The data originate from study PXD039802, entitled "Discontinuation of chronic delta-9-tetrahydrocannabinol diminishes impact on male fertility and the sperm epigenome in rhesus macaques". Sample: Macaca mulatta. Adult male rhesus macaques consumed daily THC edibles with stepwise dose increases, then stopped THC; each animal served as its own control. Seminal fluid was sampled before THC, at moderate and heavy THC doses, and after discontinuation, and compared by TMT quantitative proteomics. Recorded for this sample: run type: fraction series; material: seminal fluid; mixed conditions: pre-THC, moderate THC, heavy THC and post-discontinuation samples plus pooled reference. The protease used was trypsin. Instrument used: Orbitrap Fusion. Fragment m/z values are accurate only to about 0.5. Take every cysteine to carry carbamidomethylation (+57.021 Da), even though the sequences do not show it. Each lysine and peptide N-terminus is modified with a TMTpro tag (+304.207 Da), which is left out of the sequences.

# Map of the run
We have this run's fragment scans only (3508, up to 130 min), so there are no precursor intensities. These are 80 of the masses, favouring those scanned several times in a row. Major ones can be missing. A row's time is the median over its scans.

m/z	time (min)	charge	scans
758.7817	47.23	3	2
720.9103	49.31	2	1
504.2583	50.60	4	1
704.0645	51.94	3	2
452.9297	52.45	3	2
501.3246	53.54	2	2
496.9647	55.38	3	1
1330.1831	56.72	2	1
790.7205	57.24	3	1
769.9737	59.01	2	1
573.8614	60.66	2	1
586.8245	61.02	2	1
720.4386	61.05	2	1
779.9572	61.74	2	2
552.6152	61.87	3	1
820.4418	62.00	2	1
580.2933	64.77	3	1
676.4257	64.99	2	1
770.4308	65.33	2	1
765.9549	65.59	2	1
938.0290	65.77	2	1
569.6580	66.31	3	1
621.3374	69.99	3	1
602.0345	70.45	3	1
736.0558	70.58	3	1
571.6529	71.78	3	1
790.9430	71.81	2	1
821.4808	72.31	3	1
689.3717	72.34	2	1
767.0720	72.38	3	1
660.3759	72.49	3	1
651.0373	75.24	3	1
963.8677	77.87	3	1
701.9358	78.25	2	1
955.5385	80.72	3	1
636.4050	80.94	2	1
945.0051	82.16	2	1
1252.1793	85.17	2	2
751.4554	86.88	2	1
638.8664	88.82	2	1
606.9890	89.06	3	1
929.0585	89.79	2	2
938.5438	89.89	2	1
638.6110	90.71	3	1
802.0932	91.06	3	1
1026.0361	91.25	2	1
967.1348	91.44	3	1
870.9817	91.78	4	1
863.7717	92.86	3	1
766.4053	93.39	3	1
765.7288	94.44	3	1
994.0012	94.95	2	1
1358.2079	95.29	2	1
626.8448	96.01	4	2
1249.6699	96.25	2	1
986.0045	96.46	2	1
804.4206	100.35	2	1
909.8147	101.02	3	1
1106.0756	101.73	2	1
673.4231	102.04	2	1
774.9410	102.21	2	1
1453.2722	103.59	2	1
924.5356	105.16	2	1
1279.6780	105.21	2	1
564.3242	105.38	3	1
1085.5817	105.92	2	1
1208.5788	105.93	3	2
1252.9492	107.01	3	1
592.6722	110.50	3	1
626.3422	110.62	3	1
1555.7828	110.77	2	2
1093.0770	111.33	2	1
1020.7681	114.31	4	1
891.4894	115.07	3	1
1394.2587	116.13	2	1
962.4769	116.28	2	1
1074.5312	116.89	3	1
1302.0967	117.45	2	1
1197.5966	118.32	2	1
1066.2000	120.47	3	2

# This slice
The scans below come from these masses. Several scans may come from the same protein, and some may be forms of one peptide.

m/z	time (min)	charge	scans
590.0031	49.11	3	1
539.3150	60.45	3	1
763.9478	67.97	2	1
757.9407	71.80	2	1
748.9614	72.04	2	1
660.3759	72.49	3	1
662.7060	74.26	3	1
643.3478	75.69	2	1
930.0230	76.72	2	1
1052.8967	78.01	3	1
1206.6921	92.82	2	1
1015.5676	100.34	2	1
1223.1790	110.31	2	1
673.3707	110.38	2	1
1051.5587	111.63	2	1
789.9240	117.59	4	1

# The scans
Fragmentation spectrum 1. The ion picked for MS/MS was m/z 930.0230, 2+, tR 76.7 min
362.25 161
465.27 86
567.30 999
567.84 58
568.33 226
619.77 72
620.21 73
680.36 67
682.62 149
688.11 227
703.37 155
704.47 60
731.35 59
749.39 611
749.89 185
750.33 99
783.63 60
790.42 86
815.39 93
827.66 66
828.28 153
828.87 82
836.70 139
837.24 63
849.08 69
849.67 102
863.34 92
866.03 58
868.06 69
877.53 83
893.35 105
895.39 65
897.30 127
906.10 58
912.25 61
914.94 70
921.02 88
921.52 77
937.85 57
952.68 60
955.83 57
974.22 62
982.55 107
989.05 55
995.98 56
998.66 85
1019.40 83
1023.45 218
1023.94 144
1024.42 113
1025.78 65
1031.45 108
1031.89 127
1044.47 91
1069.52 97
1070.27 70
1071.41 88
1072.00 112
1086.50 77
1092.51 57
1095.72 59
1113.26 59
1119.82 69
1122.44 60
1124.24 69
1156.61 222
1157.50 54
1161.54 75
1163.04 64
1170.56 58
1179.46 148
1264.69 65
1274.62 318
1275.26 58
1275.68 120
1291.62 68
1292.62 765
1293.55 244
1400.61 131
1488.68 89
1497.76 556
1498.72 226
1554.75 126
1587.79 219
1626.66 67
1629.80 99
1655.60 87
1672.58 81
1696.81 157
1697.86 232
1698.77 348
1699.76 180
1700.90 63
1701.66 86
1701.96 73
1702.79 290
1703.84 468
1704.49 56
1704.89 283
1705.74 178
Candidate: GPPFSSSQSIPVVPR
Estimated confidence: confident
Not ruled out: none close
Source protein: Adhesion G-protein coupled receptor G2 (EGK_20311, A0A8J8Y8Z3)
Assignments: y5 567.30 | y6 680.36 | y8 895.39 | y9 982.55 | y10 1069.52 | y11 1156.61 | y13 1400.61 | y14 1497.76 | y14(2+) 749.39 | b1 362.25 | b4 703.37 | b5 790.42 | b8 1092.51 | b9 1179.46 | b10 1292.62 | b12 1488.68 | b13 1587.79 | b9-H2O 1161.54 | b10-H2O 1274.62 | a10 1264.69 | b6 or y8-H2O 877.53 | parent-H2O(2+) 921.02 | b4 iso1 704.47 | y11 iso1 1157.50 | b10 iso1 1293.55 | y14 iso1 1498.72

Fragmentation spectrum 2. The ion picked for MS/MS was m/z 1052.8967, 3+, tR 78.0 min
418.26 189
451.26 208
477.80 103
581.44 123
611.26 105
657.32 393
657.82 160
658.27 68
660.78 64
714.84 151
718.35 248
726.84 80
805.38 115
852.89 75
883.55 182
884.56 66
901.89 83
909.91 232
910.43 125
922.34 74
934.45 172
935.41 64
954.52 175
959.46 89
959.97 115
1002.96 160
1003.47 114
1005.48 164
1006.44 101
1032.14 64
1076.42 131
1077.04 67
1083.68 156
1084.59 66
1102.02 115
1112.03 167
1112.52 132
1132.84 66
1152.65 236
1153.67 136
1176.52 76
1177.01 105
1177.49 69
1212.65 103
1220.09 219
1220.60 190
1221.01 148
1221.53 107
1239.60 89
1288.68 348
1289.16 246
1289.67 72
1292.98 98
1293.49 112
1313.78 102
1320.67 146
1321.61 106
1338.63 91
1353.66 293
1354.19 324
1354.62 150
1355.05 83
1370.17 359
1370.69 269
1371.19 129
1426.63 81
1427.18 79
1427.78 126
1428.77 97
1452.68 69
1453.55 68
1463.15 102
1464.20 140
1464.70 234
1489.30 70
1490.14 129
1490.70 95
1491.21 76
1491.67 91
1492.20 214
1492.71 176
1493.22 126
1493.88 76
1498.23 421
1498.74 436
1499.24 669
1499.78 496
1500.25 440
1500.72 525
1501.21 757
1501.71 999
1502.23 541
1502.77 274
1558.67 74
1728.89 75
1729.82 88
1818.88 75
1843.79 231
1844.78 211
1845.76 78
Candidate: LYHSEAFSVNFEDTEEAKK
Estimated confidence: confident
Not ruled out: none close
Source protein: Alpha-1-antitrypsin (SERPINA1, F6U0C8)
Assignments: y1 451.26 | y2 883.55 | y3 954.52 | y3(2+) 477.80 | y4 1083.68 | y5 1212.65 | y6 1313.78 | y6(2+) 657.32 | y7(2+) 714.84 | y9(2+) 852.89 | y10 1818.88 | y10(2+) 909.91 | y11(2+) 959.97 | y12(2+) 1002.96 | y13(2+) 1076.42 | y14(2+) 1112.03 | y15(2+) 1177.01 | y16(2+) 1220.09 | y17(2+) 1288.68 | y18(2+) 1370.17 | b1 418.26 | b2 581.44 | b3 718.35 | b4 805.38 | b5 934.45 | b6 1005.48 | b7 1152.65 | b8 1239.60 | b9 1338.63 | b10 1452.68 | b10(2+) 726.84 | b12 1728.89 | b13 1843.79 | b13(2+) 922.34 | b16(2+) 1102.02 | b18(2+) 1353.66 | b9-H2O 1320.67 | b9-H2O(2+) 660.78 | y2 iso1 884.56 | b5 iso1 935.41 | b6 iso1 1006.44 | y4 iso1 1084.59 | b7 iso1 1153.67 | b9-H2O iso1 1321.61 | b10 iso1 1453.55 | b12 iso1 1729.82 | b13 iso1 1844.78

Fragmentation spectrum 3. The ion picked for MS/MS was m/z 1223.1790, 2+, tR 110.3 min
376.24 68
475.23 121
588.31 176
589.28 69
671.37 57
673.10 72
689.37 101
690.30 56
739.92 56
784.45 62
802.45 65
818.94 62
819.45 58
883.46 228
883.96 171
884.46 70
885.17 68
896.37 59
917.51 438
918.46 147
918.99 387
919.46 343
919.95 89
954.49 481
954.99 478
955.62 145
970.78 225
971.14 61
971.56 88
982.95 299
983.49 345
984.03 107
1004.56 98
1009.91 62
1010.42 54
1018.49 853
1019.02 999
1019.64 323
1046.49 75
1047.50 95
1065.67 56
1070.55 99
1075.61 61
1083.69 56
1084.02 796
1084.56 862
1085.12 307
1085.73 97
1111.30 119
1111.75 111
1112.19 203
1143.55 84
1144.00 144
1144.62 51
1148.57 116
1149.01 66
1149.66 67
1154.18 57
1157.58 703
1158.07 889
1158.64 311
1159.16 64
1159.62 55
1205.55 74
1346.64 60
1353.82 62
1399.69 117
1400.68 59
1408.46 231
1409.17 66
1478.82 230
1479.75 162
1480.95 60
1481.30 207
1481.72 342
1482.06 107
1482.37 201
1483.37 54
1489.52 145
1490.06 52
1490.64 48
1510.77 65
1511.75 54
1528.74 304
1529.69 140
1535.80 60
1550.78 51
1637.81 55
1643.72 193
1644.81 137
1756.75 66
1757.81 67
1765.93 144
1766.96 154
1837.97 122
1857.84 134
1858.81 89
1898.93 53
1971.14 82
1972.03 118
Candidate: AVLTIDEKGTEAAGAMFL
Estimated confidence: confident
Not ruled out: none close
Source protein: Alpha-1-antitrypsin (SERPINA1, F6U0C8)
Assignments: y11 1399.69 | y12 1528.74 | y13 1643.72 | y14 1756.75 | y15 1857.84 | y16 1971.14 | b1 376.24 | b2 475.23 | b3 588.31 | b4 689.37 | b5 802.45 | b6 917.51 | b7 1046.49 | b8 1478.82 | b9 1535.80 | b11 1765.93 | b11(2+) 883.46 | b12(2+) 918.99 | b13(2+) 954.49 | b14(2+) 983.49 | b15(2+) 1019.02 | b16(2+) 1084.02 | b17(2+) 1158.07 | y12-H2O 1510.77 | b4-H2O 671.37 | b5-H2O 784.45 | b3 iso1 589.28 | b4 iso1 690.30 | b6 iso1 918.46 | y11 iso1 1400.68 | b8 iso1 1479.75 | y12 iso1 1529.69 | y13 iso1 1644.81 | y14 iso1 1757.81 | b11 iso1 1766.96 | y15 iso1 1858.81 | y16 iso1 1972.03

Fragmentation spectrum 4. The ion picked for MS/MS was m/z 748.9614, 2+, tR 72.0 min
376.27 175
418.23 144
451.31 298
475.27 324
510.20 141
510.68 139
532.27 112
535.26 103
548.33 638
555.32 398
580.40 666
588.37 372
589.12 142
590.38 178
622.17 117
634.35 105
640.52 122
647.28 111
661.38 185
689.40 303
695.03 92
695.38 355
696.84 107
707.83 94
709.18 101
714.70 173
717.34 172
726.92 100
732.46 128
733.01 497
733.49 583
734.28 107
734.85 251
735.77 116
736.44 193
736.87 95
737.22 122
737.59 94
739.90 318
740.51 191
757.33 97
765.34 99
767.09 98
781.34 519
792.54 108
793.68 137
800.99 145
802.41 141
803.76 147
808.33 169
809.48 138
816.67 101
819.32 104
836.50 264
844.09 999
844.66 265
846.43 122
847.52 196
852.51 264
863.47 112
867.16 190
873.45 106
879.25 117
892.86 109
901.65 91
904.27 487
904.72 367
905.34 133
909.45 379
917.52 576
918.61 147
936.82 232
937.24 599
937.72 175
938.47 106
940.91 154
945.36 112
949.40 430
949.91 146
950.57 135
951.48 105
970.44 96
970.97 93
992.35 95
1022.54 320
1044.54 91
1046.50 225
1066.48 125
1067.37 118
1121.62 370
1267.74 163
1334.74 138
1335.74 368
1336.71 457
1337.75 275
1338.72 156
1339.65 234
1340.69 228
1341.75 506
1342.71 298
Compared with scan 3, this peptide measures about 948.44 Da lighter. Shared peaks include scan 3's b1, b2, b3, b4, b5, b6 and b7. Shifted by that mass: that scan's y11 to 451.31 (y1 here), y12 to 580.40 (y2 here), y13 to 695.38 (y3 here), y14 to 808.33 (y4 here), y15 to 909.45 (y5 here).
Candidate: AVLTIDEK
Estimated confidence: confident
Not ruled out: none close
Source protein: Alpha-1-antitrypsin (SERPINA1, F6U0C8)
Assignments: y1 451.31 | y2 580.40 | y3 695.38 | y4 808.33 | y5 909.45 | y6 1022.54 | y7 1121.62 | b1 376.27 | b2 475.27 | b3 588.37 | b4 689.40 | b5 802.41 | b6 917.52 | b7 1046.50 | parent-H2O(2+) 739.90 | b6 iso1 918.61

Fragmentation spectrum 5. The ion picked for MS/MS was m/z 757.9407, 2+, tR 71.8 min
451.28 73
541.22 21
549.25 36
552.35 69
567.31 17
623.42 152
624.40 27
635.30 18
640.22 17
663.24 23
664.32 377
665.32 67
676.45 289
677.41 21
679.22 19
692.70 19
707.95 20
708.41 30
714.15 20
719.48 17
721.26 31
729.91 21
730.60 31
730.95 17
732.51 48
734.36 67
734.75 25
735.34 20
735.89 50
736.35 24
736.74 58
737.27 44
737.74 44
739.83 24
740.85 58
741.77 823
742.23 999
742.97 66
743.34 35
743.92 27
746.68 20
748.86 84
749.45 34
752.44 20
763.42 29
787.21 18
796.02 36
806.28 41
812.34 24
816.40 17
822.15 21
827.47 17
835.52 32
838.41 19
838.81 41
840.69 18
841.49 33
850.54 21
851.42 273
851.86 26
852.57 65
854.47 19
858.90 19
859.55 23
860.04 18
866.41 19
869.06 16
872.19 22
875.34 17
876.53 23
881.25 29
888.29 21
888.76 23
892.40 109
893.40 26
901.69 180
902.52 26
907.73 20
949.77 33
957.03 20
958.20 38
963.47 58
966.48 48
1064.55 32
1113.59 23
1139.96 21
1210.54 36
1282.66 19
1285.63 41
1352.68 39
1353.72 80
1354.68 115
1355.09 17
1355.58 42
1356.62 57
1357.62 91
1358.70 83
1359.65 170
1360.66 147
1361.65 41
Candidate: PFDVEATK
Estimated confidence: confident
Not ruled out: none close
Source protein: Alpha-1-antitrypsin (SERPINA1, F6U0C8)
Assignments: y1 451.28 | y2 552.35 | y3 623.42 | y4 752.44 | y5 851.42 | y6 966.48 | y7 1113.59 | b2 549.25 | b3 664.32 | b4 763.42 | b5 892.40 | b6 963.47 | b7 1064.55 | y4-H2O 734.36 | parent-H2O(2+) 748.86 | y3 iso1 624.40 | b3 iso1 665.32 | b5 iso1 893.40

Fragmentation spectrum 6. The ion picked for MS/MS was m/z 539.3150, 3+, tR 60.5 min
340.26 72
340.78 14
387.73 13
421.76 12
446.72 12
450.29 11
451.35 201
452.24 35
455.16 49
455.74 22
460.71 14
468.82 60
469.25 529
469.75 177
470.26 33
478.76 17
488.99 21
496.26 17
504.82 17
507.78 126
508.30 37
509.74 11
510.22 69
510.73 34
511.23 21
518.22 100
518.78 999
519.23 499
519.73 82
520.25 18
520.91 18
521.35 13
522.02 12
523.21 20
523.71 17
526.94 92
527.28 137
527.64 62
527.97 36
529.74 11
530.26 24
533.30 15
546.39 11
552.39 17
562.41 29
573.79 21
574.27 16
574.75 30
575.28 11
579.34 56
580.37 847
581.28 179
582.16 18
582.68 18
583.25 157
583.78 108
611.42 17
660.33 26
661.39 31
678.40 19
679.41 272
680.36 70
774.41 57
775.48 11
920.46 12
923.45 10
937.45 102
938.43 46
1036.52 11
Candidate: QINNYVEK
Estimated confidence: confident
Not ruled out: none close
Source protein: Alpha-1-antitrypsin (SERPINA1, F6U0C8)
Assignments: y1 451.35 | y2 580.37 | y3 679.41 | y3(2+) 340.26 | b3 660.33 | b4 774.41 | b5 937.45 | b5(2+) 469.25 | b6(2+) 518.78 | b7(2+) 583.25 | y2-H2O 562.41 | y3-H2O 661.39 | y6-H2O(2+) 526.94 | y1 iso1 452.24 | y2 iso1 581.28 | y3 iso1 680.36 | b4 iso1 775.48 | b5 iso1 938.43

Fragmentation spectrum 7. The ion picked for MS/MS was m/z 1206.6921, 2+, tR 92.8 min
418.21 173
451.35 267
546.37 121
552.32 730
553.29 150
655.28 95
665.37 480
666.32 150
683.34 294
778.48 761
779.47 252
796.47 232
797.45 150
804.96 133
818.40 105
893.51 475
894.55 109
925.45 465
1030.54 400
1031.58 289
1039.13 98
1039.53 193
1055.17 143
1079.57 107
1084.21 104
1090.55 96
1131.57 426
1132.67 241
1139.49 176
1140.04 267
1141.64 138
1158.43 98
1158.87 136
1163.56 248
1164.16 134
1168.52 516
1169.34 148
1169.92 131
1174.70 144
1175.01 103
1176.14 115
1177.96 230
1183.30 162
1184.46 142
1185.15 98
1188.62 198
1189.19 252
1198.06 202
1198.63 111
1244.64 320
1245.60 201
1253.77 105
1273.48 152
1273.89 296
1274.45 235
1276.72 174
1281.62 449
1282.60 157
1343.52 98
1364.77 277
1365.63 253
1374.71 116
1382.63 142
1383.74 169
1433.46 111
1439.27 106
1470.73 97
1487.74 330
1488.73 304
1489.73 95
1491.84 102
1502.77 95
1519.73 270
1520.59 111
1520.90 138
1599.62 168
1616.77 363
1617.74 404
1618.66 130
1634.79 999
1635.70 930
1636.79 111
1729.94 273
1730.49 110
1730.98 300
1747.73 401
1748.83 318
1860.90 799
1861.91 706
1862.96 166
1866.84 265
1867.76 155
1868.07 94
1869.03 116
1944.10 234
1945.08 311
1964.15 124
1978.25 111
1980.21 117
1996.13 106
Candidate: LQHLENELTHDIITK
Estimated confidence: confident
Not ruled out: none close
Source protein: Alpha-1-antitrypsin (SERPINA1, F6U0C8)
Assignments: y1 451.35 | y2 552.32 | y3 665.37 | y4 778.48 | y5 893.51 | y6 1030.54 | y7 1131.57 | y8 1244.64 | y10 1487.74 | y11 1616.77 | y12 1729.94 | y13 1866.84 | b1 418.21 | b2 546.37 | b3 683.34 | b4 796.47 | b5 925.45 | b6 1039.53 | b7 1168.52 | b8 1281.62 | b9 1382.63 | b10 1519.73 | b11 1634.79 | b12 1747.73 | b13 1860.90 | y10-NH3 1470.73 | b10-NH3 1502.77 | b11-NH3 1617.74 | a3 655.28 | y2 iso1 553.29 | b4 iso1 797.45 | y5 iso1 894.55 | y6 iso1 1031.58 | y7 iso1 1132.67 | b7 iso1 1169.34 | y8 iso1 1245.60 | b8 iso1 1282.60 | y10 iso1 1488.73 | b10 iso1 1520.59 | b11-NH3 iso1 1618.66 | b11 iso1 1635.70 | b12 iso1 1748.83 | b13 iso1 1861.91 | y13 iso1 1867.76

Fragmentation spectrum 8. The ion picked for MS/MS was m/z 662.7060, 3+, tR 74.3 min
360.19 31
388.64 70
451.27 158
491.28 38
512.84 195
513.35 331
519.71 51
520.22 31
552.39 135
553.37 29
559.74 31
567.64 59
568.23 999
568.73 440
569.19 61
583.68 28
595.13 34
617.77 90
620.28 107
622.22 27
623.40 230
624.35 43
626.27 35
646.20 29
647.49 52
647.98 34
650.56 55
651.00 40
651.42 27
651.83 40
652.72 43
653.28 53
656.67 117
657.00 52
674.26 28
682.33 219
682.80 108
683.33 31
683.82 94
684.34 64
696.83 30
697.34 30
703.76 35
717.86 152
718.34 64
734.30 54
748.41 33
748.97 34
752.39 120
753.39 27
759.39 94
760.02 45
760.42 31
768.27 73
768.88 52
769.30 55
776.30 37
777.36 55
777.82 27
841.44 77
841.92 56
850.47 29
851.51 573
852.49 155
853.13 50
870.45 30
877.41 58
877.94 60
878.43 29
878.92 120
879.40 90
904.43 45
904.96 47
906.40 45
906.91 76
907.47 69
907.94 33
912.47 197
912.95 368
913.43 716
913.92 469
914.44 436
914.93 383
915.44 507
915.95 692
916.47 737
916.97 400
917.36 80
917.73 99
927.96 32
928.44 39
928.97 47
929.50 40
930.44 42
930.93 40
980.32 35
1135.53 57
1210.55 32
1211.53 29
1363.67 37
Compared with scan 5, this peptide measures about 471.23 Da heavier. Shared peaks include scan 5's y1, y2, y3, y4 and y5. Shifted by that mass: scan 5's b3 to 1135.53 (b6 here), b5 to 1363.67 (b8 here).
Candidate: WERPFDVEATK
Estimated confidence: confident
Not ruled out: none close
Source protein: Alpha-1-antitrypsin (SERPINA1, F6U0C8)
Assignments: y1 451.27 | y2 552.39 | y3 623.40 | y4 752.39 | y5 851.51 | b1 491.28 | b2 620.28 | b6 1135.53 | b6(2+) 568.23 | b7(2+) 617.77 | b8 1363.67 | b8(2+) 682.33 | b9(2+) 717.86 | b3-NH3 or b10-H2O(2+) 759.39 | parent-H2O(3+) 656.67 | y2 iso1 553.37 | y3 iso1 624.35 | y4 iso1 753.39 | y5 iso1 852.49

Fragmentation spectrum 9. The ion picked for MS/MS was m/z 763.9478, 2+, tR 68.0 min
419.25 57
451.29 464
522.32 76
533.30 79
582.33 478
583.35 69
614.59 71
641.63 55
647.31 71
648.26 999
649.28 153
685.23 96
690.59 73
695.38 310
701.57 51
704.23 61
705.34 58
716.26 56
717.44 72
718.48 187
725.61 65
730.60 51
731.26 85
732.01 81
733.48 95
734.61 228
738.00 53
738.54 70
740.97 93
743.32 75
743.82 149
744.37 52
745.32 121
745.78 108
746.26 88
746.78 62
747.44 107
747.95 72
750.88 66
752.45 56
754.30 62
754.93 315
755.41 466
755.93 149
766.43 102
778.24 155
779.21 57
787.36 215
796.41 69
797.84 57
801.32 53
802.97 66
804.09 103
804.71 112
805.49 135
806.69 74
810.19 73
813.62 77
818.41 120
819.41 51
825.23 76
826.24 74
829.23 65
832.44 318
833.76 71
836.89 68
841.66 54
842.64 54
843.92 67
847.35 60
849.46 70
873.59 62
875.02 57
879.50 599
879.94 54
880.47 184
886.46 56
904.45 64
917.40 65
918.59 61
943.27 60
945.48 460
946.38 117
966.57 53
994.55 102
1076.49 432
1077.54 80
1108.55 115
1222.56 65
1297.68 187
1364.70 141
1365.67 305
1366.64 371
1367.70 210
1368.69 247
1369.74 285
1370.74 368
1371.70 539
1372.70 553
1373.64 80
Candidate: NNDIALMK
Estimated confidence: confident
Not ruled out: none close
Source protein: Transmembrane protease serine 2 (TMPRSS2, A0A5F7ZUD4)
Assignments: y1 451.29 | y2 582.33 | y3 695.38 | y4 766.43 | y5 879.50 | y6 994.55 | y7 1108.55 | b1 419.25 | b2 533.30 | b3 648.26 | b5 832.44 | b6 945.48 | b7 1076.49 | b4-H2O 743.32 | parent-H2O(2+) 754.93 | y2 iso1 583.35 | b3 iso1 649.28 | b6 iso1 946.38 | b7 iso1 1077.54

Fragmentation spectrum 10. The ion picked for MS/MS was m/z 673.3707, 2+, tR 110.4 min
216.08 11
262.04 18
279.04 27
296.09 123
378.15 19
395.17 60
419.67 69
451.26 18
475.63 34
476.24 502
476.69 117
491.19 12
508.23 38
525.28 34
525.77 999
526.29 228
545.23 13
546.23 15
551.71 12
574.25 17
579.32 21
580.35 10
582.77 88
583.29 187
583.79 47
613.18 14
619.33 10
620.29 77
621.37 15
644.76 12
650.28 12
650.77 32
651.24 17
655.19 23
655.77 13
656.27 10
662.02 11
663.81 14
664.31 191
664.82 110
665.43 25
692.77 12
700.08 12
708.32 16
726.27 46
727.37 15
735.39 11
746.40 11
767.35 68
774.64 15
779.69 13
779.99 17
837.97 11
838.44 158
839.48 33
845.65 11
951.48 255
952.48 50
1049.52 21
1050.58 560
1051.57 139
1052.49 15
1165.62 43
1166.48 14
Candidate: DTVFALVNY
Estimated confidence: confident
Not ruled out: none close
Source protein: Alpha-1-antitrypsin (SERPINA1, F6U0C8)
Assignments: y2 296.09 | y3 395.17 | y4 508.23 | y5 579.32 | y6 726.27 | b3 620.29 | b4 767.35 | b5 838.44 | b6 951.48 | b7 1050.58 | y2-NH3 279.04 | parent-H2O(2+) 664.31 | y5 iso1 580.35 | b3 iso1 621.37 | y6 iso1 727.37 | b5 iso1 839.48 | b6 iso1 952.48 | b7 iso1 1051.57

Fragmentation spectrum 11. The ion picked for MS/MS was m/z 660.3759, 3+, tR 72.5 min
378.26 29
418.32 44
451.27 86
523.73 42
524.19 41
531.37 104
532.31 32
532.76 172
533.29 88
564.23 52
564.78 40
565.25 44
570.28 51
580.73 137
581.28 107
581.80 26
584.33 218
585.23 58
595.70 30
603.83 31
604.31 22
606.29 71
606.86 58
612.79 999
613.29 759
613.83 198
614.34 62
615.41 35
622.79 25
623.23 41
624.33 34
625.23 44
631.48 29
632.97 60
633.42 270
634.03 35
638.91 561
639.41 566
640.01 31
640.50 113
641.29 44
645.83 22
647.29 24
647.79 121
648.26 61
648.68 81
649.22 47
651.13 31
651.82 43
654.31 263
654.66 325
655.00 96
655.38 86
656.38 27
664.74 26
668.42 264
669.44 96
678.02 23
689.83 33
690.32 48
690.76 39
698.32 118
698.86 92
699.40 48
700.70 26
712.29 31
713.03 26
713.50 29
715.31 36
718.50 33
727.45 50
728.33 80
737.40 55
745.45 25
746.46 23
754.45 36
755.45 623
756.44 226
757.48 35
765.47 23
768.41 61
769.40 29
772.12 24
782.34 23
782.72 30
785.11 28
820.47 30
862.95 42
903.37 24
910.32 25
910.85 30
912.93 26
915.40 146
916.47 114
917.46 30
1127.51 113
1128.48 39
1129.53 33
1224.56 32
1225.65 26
Candidate: LLHSPPDM(+15.99)LAPLAQR
Estimated confidence: confident
Not ruled out: none close
Source protein: Adhesion G-protein coupled receptor G2 (EGK_20311, A0A8J8Y8Z3)
Assignments: y5 584.33 | y6 655.38 | y7 768.41 | y8 915.40 | y10 1127.51 | y10(2+) 564.23 | y11 1224.56 | y11(2+) 612.79 | b1 418.32 | b2 531.37 | b3 668.42 | b4 755.45 | b7(2+) 532.76 | b8(2+) 606.29 | b10(2+) 698.32 | b4-H2O 737.40 | y12-NH3(2+) or y12-H2O(2+) 647.79 | parent-H2O(3+) 654.66 | b2 iso1 532.31 | y5 iso1 585.23 | b3 iso1 669.44 | b4 iso1 756.44 | y7 iso1 769.40 | y10 iso1 1128.48 | y11 iso1 1225.65

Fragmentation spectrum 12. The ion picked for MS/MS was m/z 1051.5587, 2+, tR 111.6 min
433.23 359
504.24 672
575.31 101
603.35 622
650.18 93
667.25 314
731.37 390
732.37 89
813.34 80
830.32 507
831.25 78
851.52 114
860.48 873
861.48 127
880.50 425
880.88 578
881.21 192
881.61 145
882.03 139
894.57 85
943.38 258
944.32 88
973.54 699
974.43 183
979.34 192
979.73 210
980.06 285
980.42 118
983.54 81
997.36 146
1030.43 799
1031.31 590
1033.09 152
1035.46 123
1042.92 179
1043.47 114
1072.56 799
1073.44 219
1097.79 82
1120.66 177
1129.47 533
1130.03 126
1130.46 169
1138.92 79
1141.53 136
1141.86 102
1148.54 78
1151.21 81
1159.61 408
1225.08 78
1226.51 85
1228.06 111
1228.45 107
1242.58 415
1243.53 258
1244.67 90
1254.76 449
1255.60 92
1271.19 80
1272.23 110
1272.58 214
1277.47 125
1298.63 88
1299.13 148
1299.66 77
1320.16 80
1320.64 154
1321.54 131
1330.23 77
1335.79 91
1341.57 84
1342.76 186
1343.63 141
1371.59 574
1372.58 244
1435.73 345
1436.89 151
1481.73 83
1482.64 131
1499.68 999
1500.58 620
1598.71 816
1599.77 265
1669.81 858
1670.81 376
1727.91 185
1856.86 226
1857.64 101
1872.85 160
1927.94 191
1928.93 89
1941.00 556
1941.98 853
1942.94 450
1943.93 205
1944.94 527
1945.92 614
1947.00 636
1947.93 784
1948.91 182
Candidate: QAVQELVSLYYEEAR
Estimated confidence: confident
Not ruled out: none close
Source protein: Alpha-N-acetylglucosaminidase (NAGLU, A0A5F8AMJ9)
Assignments: y5 667.25 | y6 830.32 | y7 943.38 | y8 1030.43 | y9 1129.47 | y10 1242.58 | y11 1371.59 | y12 1499.68 | y13 1598.71 | y14 1669.81 | b1 433.23 | b3 603.35 | b4 731.37 | b5 860.48 | b6 973.54 | b7 1072.56 | b8 1159.61 | b9 1272.58 | b10 1435.73 | b12 1727.91 | b13 1856.86 | b14 1927.94 | y5-NH3 650.18 | y6-NH3 813.34 | y12-NH3 1482.64 | b8-H2O 1141.53 | a3 575.31 | b2 or y4 504.24 | b4 iso1 732.37 | y6 iso1 831.25 | b5 iso1 861.48 | y7 iso1 944.32 | b6 iso1 974.43 | y8 iso1 1031.31 | b7 iso1 1073.44 | y10 iso1 1243.53 | y11 iso1 1372.58 | b10 iso1 1436.89 | y12 iso1 1500.58 | y13 iso1 1599.77 | y14 iso1 1670.81 | b14 iso1 1928.93

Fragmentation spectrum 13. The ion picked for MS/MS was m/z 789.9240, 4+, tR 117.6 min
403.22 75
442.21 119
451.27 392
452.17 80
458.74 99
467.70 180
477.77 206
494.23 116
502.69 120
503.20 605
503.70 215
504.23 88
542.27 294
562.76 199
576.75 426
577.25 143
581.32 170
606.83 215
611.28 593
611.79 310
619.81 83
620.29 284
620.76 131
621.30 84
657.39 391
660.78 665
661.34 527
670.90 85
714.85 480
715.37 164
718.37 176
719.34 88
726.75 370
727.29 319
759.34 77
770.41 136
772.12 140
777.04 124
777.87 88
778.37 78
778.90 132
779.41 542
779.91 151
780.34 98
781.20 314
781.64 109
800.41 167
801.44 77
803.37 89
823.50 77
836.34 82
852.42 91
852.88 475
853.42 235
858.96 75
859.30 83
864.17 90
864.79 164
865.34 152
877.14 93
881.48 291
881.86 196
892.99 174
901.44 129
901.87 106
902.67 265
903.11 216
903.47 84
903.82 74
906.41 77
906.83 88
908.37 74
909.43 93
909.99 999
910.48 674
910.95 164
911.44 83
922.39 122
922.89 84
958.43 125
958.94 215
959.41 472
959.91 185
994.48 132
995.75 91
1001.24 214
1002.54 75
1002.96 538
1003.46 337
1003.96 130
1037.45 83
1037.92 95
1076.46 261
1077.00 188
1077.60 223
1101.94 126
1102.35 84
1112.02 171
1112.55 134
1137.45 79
Same neutral mass as scan 2, at another charge, but 40 min later. The peaks in common include that scan's b13(2+), b16(2+), y1, y6(2+), y9(2+), y10(2+), y12(2+) and y14(2+).
Candidate: LYHSEAFSVNFEDTEEAKK
Estimated confidence: confident
Not ruled out: none close
Source protein: Alpha-1-antitrypsin (SERPINA1, F6U0C8)
Assignments: y1 451.27 | y6(2+) 657.39 | y9(2+) 852.88 | y10(2+) 909.99 | y11(2+) 959.41 | y12(2+) 1002.96 | y14(2+) 1112.02 | b2 581.32 | b4(2+) 403.22 | b6(2+) 503.20 | b7(2+) 576.75 | b10(2+) 726.75 | b11(2+) 800.41 | b13(2+) 922.39 | b15(2+) 1037.45 | b16(2+) 1101.94 | b17(2+) 1137.45 | a5 906.41 | y1 iso1 452.17

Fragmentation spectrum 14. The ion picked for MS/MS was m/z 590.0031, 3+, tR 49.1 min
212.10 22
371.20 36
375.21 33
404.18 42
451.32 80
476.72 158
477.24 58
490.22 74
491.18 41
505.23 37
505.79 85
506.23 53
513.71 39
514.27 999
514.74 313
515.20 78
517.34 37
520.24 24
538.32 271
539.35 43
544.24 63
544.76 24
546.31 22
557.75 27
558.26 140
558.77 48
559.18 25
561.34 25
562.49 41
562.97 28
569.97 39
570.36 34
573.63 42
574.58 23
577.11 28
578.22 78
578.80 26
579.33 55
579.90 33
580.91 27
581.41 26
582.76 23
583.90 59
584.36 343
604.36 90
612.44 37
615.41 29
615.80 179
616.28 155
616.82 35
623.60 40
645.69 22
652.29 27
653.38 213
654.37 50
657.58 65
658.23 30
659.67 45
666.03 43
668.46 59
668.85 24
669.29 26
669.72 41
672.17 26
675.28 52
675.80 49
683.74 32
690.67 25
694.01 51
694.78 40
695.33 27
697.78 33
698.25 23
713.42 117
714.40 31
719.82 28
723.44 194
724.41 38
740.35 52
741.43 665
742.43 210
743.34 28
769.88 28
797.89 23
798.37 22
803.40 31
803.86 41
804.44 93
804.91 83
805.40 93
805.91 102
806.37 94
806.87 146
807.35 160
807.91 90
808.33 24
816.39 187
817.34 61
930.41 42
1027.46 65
Candidate: VISHPNYDSK
Estimated confidence: confident
Not ruled out: none close
Source protein: Transmembrane protease serine 2 (TMPRSS2, A0A5F7ZUD4)
Assignments: y1 451.32 | y2 538.32 | y3 653.38 | y4 816.39 | y5 930.41 | y6 1027.46 | y6(2+) 514.27 | b1 404.18 | b2 517.34 | b3 604.36 | b4 741.43 | b6(2+) 476.72 | b7(2+) 558.26 | b8(2+) 615.80 | y4-H2O 798.37 | b4-H2O 723.44 | a4 713.42 | parent-H2O(3+) 584.36 | y2 iso1 539.35 | y3 iso1 654.37 | b4-H2O iso1 724.41 | b4 iso1 742.43 | y4 iso1 817.34

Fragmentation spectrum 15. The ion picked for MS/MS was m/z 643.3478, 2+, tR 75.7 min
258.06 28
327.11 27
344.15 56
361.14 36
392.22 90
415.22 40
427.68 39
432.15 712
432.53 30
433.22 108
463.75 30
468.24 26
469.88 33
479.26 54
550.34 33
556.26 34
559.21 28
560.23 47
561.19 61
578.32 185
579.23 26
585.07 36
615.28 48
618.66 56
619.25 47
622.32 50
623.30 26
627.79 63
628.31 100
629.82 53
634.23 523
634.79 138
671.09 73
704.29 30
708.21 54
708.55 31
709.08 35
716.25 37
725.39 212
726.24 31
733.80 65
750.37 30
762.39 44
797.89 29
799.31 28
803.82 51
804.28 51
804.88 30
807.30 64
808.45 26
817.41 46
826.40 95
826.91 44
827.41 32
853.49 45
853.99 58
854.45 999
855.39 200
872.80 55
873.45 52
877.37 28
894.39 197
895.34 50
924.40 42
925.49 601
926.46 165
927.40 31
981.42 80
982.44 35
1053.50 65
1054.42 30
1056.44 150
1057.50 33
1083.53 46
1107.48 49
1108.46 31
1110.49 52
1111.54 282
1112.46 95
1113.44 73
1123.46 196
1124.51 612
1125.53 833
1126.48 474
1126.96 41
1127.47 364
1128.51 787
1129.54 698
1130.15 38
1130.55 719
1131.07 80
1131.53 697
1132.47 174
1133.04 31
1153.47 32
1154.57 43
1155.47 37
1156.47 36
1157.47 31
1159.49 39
Candidate: SSVFEAWR
Estimated confidence: confident
Not ruled out: none close
Source protein: Alpha-N-acetylglucosaminidase (NAGLU, A0A5F8AMJ9)
Assignments: y2 361.14 | y3 432.15 | y4 561.19 | y6 807.30 | y7 894.39 | b1 392.22 | b2 479.26 | b3 578.32 | b4 725.39 | b5 854.45 | b6 925.49 | b7 1111.54 | y2-NH3 344.15 | y3-NH3 415.22 | y7-NH3 877.37 | b3-H2O 560.23 | a3 550.34 | a5 826.40 | parent-H2O(2+) 634.23 | b3 iso1 579.23 | b4 iso1 726.24 | y6 iso1 808.45 | b5 iso1 855.39 | y7 iso1 895.34 | b6 iso1 926.46 | b7 iso1 1112.46

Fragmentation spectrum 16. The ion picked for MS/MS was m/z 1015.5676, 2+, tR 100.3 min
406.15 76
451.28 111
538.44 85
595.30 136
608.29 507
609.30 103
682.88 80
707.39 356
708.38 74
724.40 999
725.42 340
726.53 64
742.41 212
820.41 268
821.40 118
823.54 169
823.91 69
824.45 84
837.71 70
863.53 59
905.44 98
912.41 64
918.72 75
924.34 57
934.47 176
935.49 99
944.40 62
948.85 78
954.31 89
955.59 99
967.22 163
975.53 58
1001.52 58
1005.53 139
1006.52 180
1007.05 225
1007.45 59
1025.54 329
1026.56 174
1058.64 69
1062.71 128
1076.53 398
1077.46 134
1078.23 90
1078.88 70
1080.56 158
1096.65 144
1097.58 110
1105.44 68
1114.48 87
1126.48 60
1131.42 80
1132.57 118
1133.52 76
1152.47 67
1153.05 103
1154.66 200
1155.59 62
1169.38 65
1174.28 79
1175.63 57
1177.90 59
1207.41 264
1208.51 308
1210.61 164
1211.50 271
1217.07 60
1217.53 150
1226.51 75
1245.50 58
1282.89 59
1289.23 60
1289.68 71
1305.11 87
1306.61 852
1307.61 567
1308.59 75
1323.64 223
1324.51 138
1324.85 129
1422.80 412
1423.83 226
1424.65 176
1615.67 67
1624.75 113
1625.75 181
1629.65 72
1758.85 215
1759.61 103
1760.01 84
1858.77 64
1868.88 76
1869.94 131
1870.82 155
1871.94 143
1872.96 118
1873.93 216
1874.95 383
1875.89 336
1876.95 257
Candidate: TSDVLNAAMVPLIEPR
Estimated confidence: confident
Not ruled out: none close
Source protein: Transmembrane protease serine 2 (TMPRSS2, A0A5F7ZUD4)
Assignments: y6 724.40 | y7 823.54 | y9 1025.54 | y10 1096.65 | y11 1210.61 | y12 1323.64 | y13 1422.80 | y15 1624.75 | b1 406.15 | b3 608.29 | b4 707.39 | b5 820.41 | b6 934.47 | b7 1005.53 | b8 1076.53 | b10 1306.61 | b14 1758.85 | b8-H2O 1058.64 | b10-NH3 1289.68 | parent-H2O(2+) 1006.52 | b4 iso1 708.38 | y6 iso1 725.42 | b5 iso1 821.40 | b6 iso1 935.49 | y9 iso1 1026.56 | b8 iso1 1077.46 | y10 iso1 1097.58 | b10 iso1 1307.61 | y12 iso1 1324.51 | y13 iso1 1423.83

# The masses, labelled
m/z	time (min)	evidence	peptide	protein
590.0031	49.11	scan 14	VISHPNYDSK	TMPRSS2
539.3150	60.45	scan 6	QINNYVEK	SERPINA1
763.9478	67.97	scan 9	NNDIALMK	TMPRSS2
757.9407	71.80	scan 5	PFDVEATK	SERPINA1
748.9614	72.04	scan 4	AVLTIDEK	SERPINA1
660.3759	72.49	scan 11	LLHSPPDM(+15.99)LAPLAQR	Adhesion G-protein coupled receptor G2 (A0A8J8Y8Z3)
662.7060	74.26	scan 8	WERPFDVEATK	SERPINA1
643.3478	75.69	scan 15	SSVFEAWR	NAGLU
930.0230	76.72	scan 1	GPPFSSSQSIPVVPR	Adhesion G-protein coupled receptor G2 (A0A8J8Y8Z3)
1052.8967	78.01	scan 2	LYHSEAFSVNFEDTEEAKK	SERPINA1
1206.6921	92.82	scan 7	LQHLENELTHDIITK	SERPINA1
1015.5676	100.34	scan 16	TSDVLNAAMVPLIEPR	TMPRSS2
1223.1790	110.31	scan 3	AVLTIDEKGTEAAGAMFL	SERPINA1
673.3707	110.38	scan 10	DTVFALVNY	SERPINA1
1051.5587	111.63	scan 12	QAVQELVSLYYEEAR	NAGLU
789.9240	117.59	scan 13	LYHSEAFSVNFEDTEEAKK	SERPINA1

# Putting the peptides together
- Scans 1 and 11: 2 peptides of Adhesion G-protein coupled receptor G2 (EGK_20311, A0A8J8Y8Z3). These scans cover residues 252-266 and 408-422 of its 1017 residues.
- Scans 2, 3, 4, 5, 6, 7, 8, 10 and 13: 8 peptides of Alpha-1-antitrypsin (SERPINA1, F6U0C8). These scans cover residues 201-227, 243-251, 258-268, 324-338 and 400-417 of its 458 residues.
- Scans 9, 14 and 16: 3 peptides of Transmembrane protease serine 2 (TMPRSS2, A0A5F7ZUD4). These scans cover residues 364-373, 376-383 and 426-441 of its 529 residues.
- Scans 12 and 15: 2 peptides of Alpha-N-acetylglucosaminidase (NAGLU, A0A5F8AMJ9). These scans cover residues 534-541 and 566-580 of its 743 residues.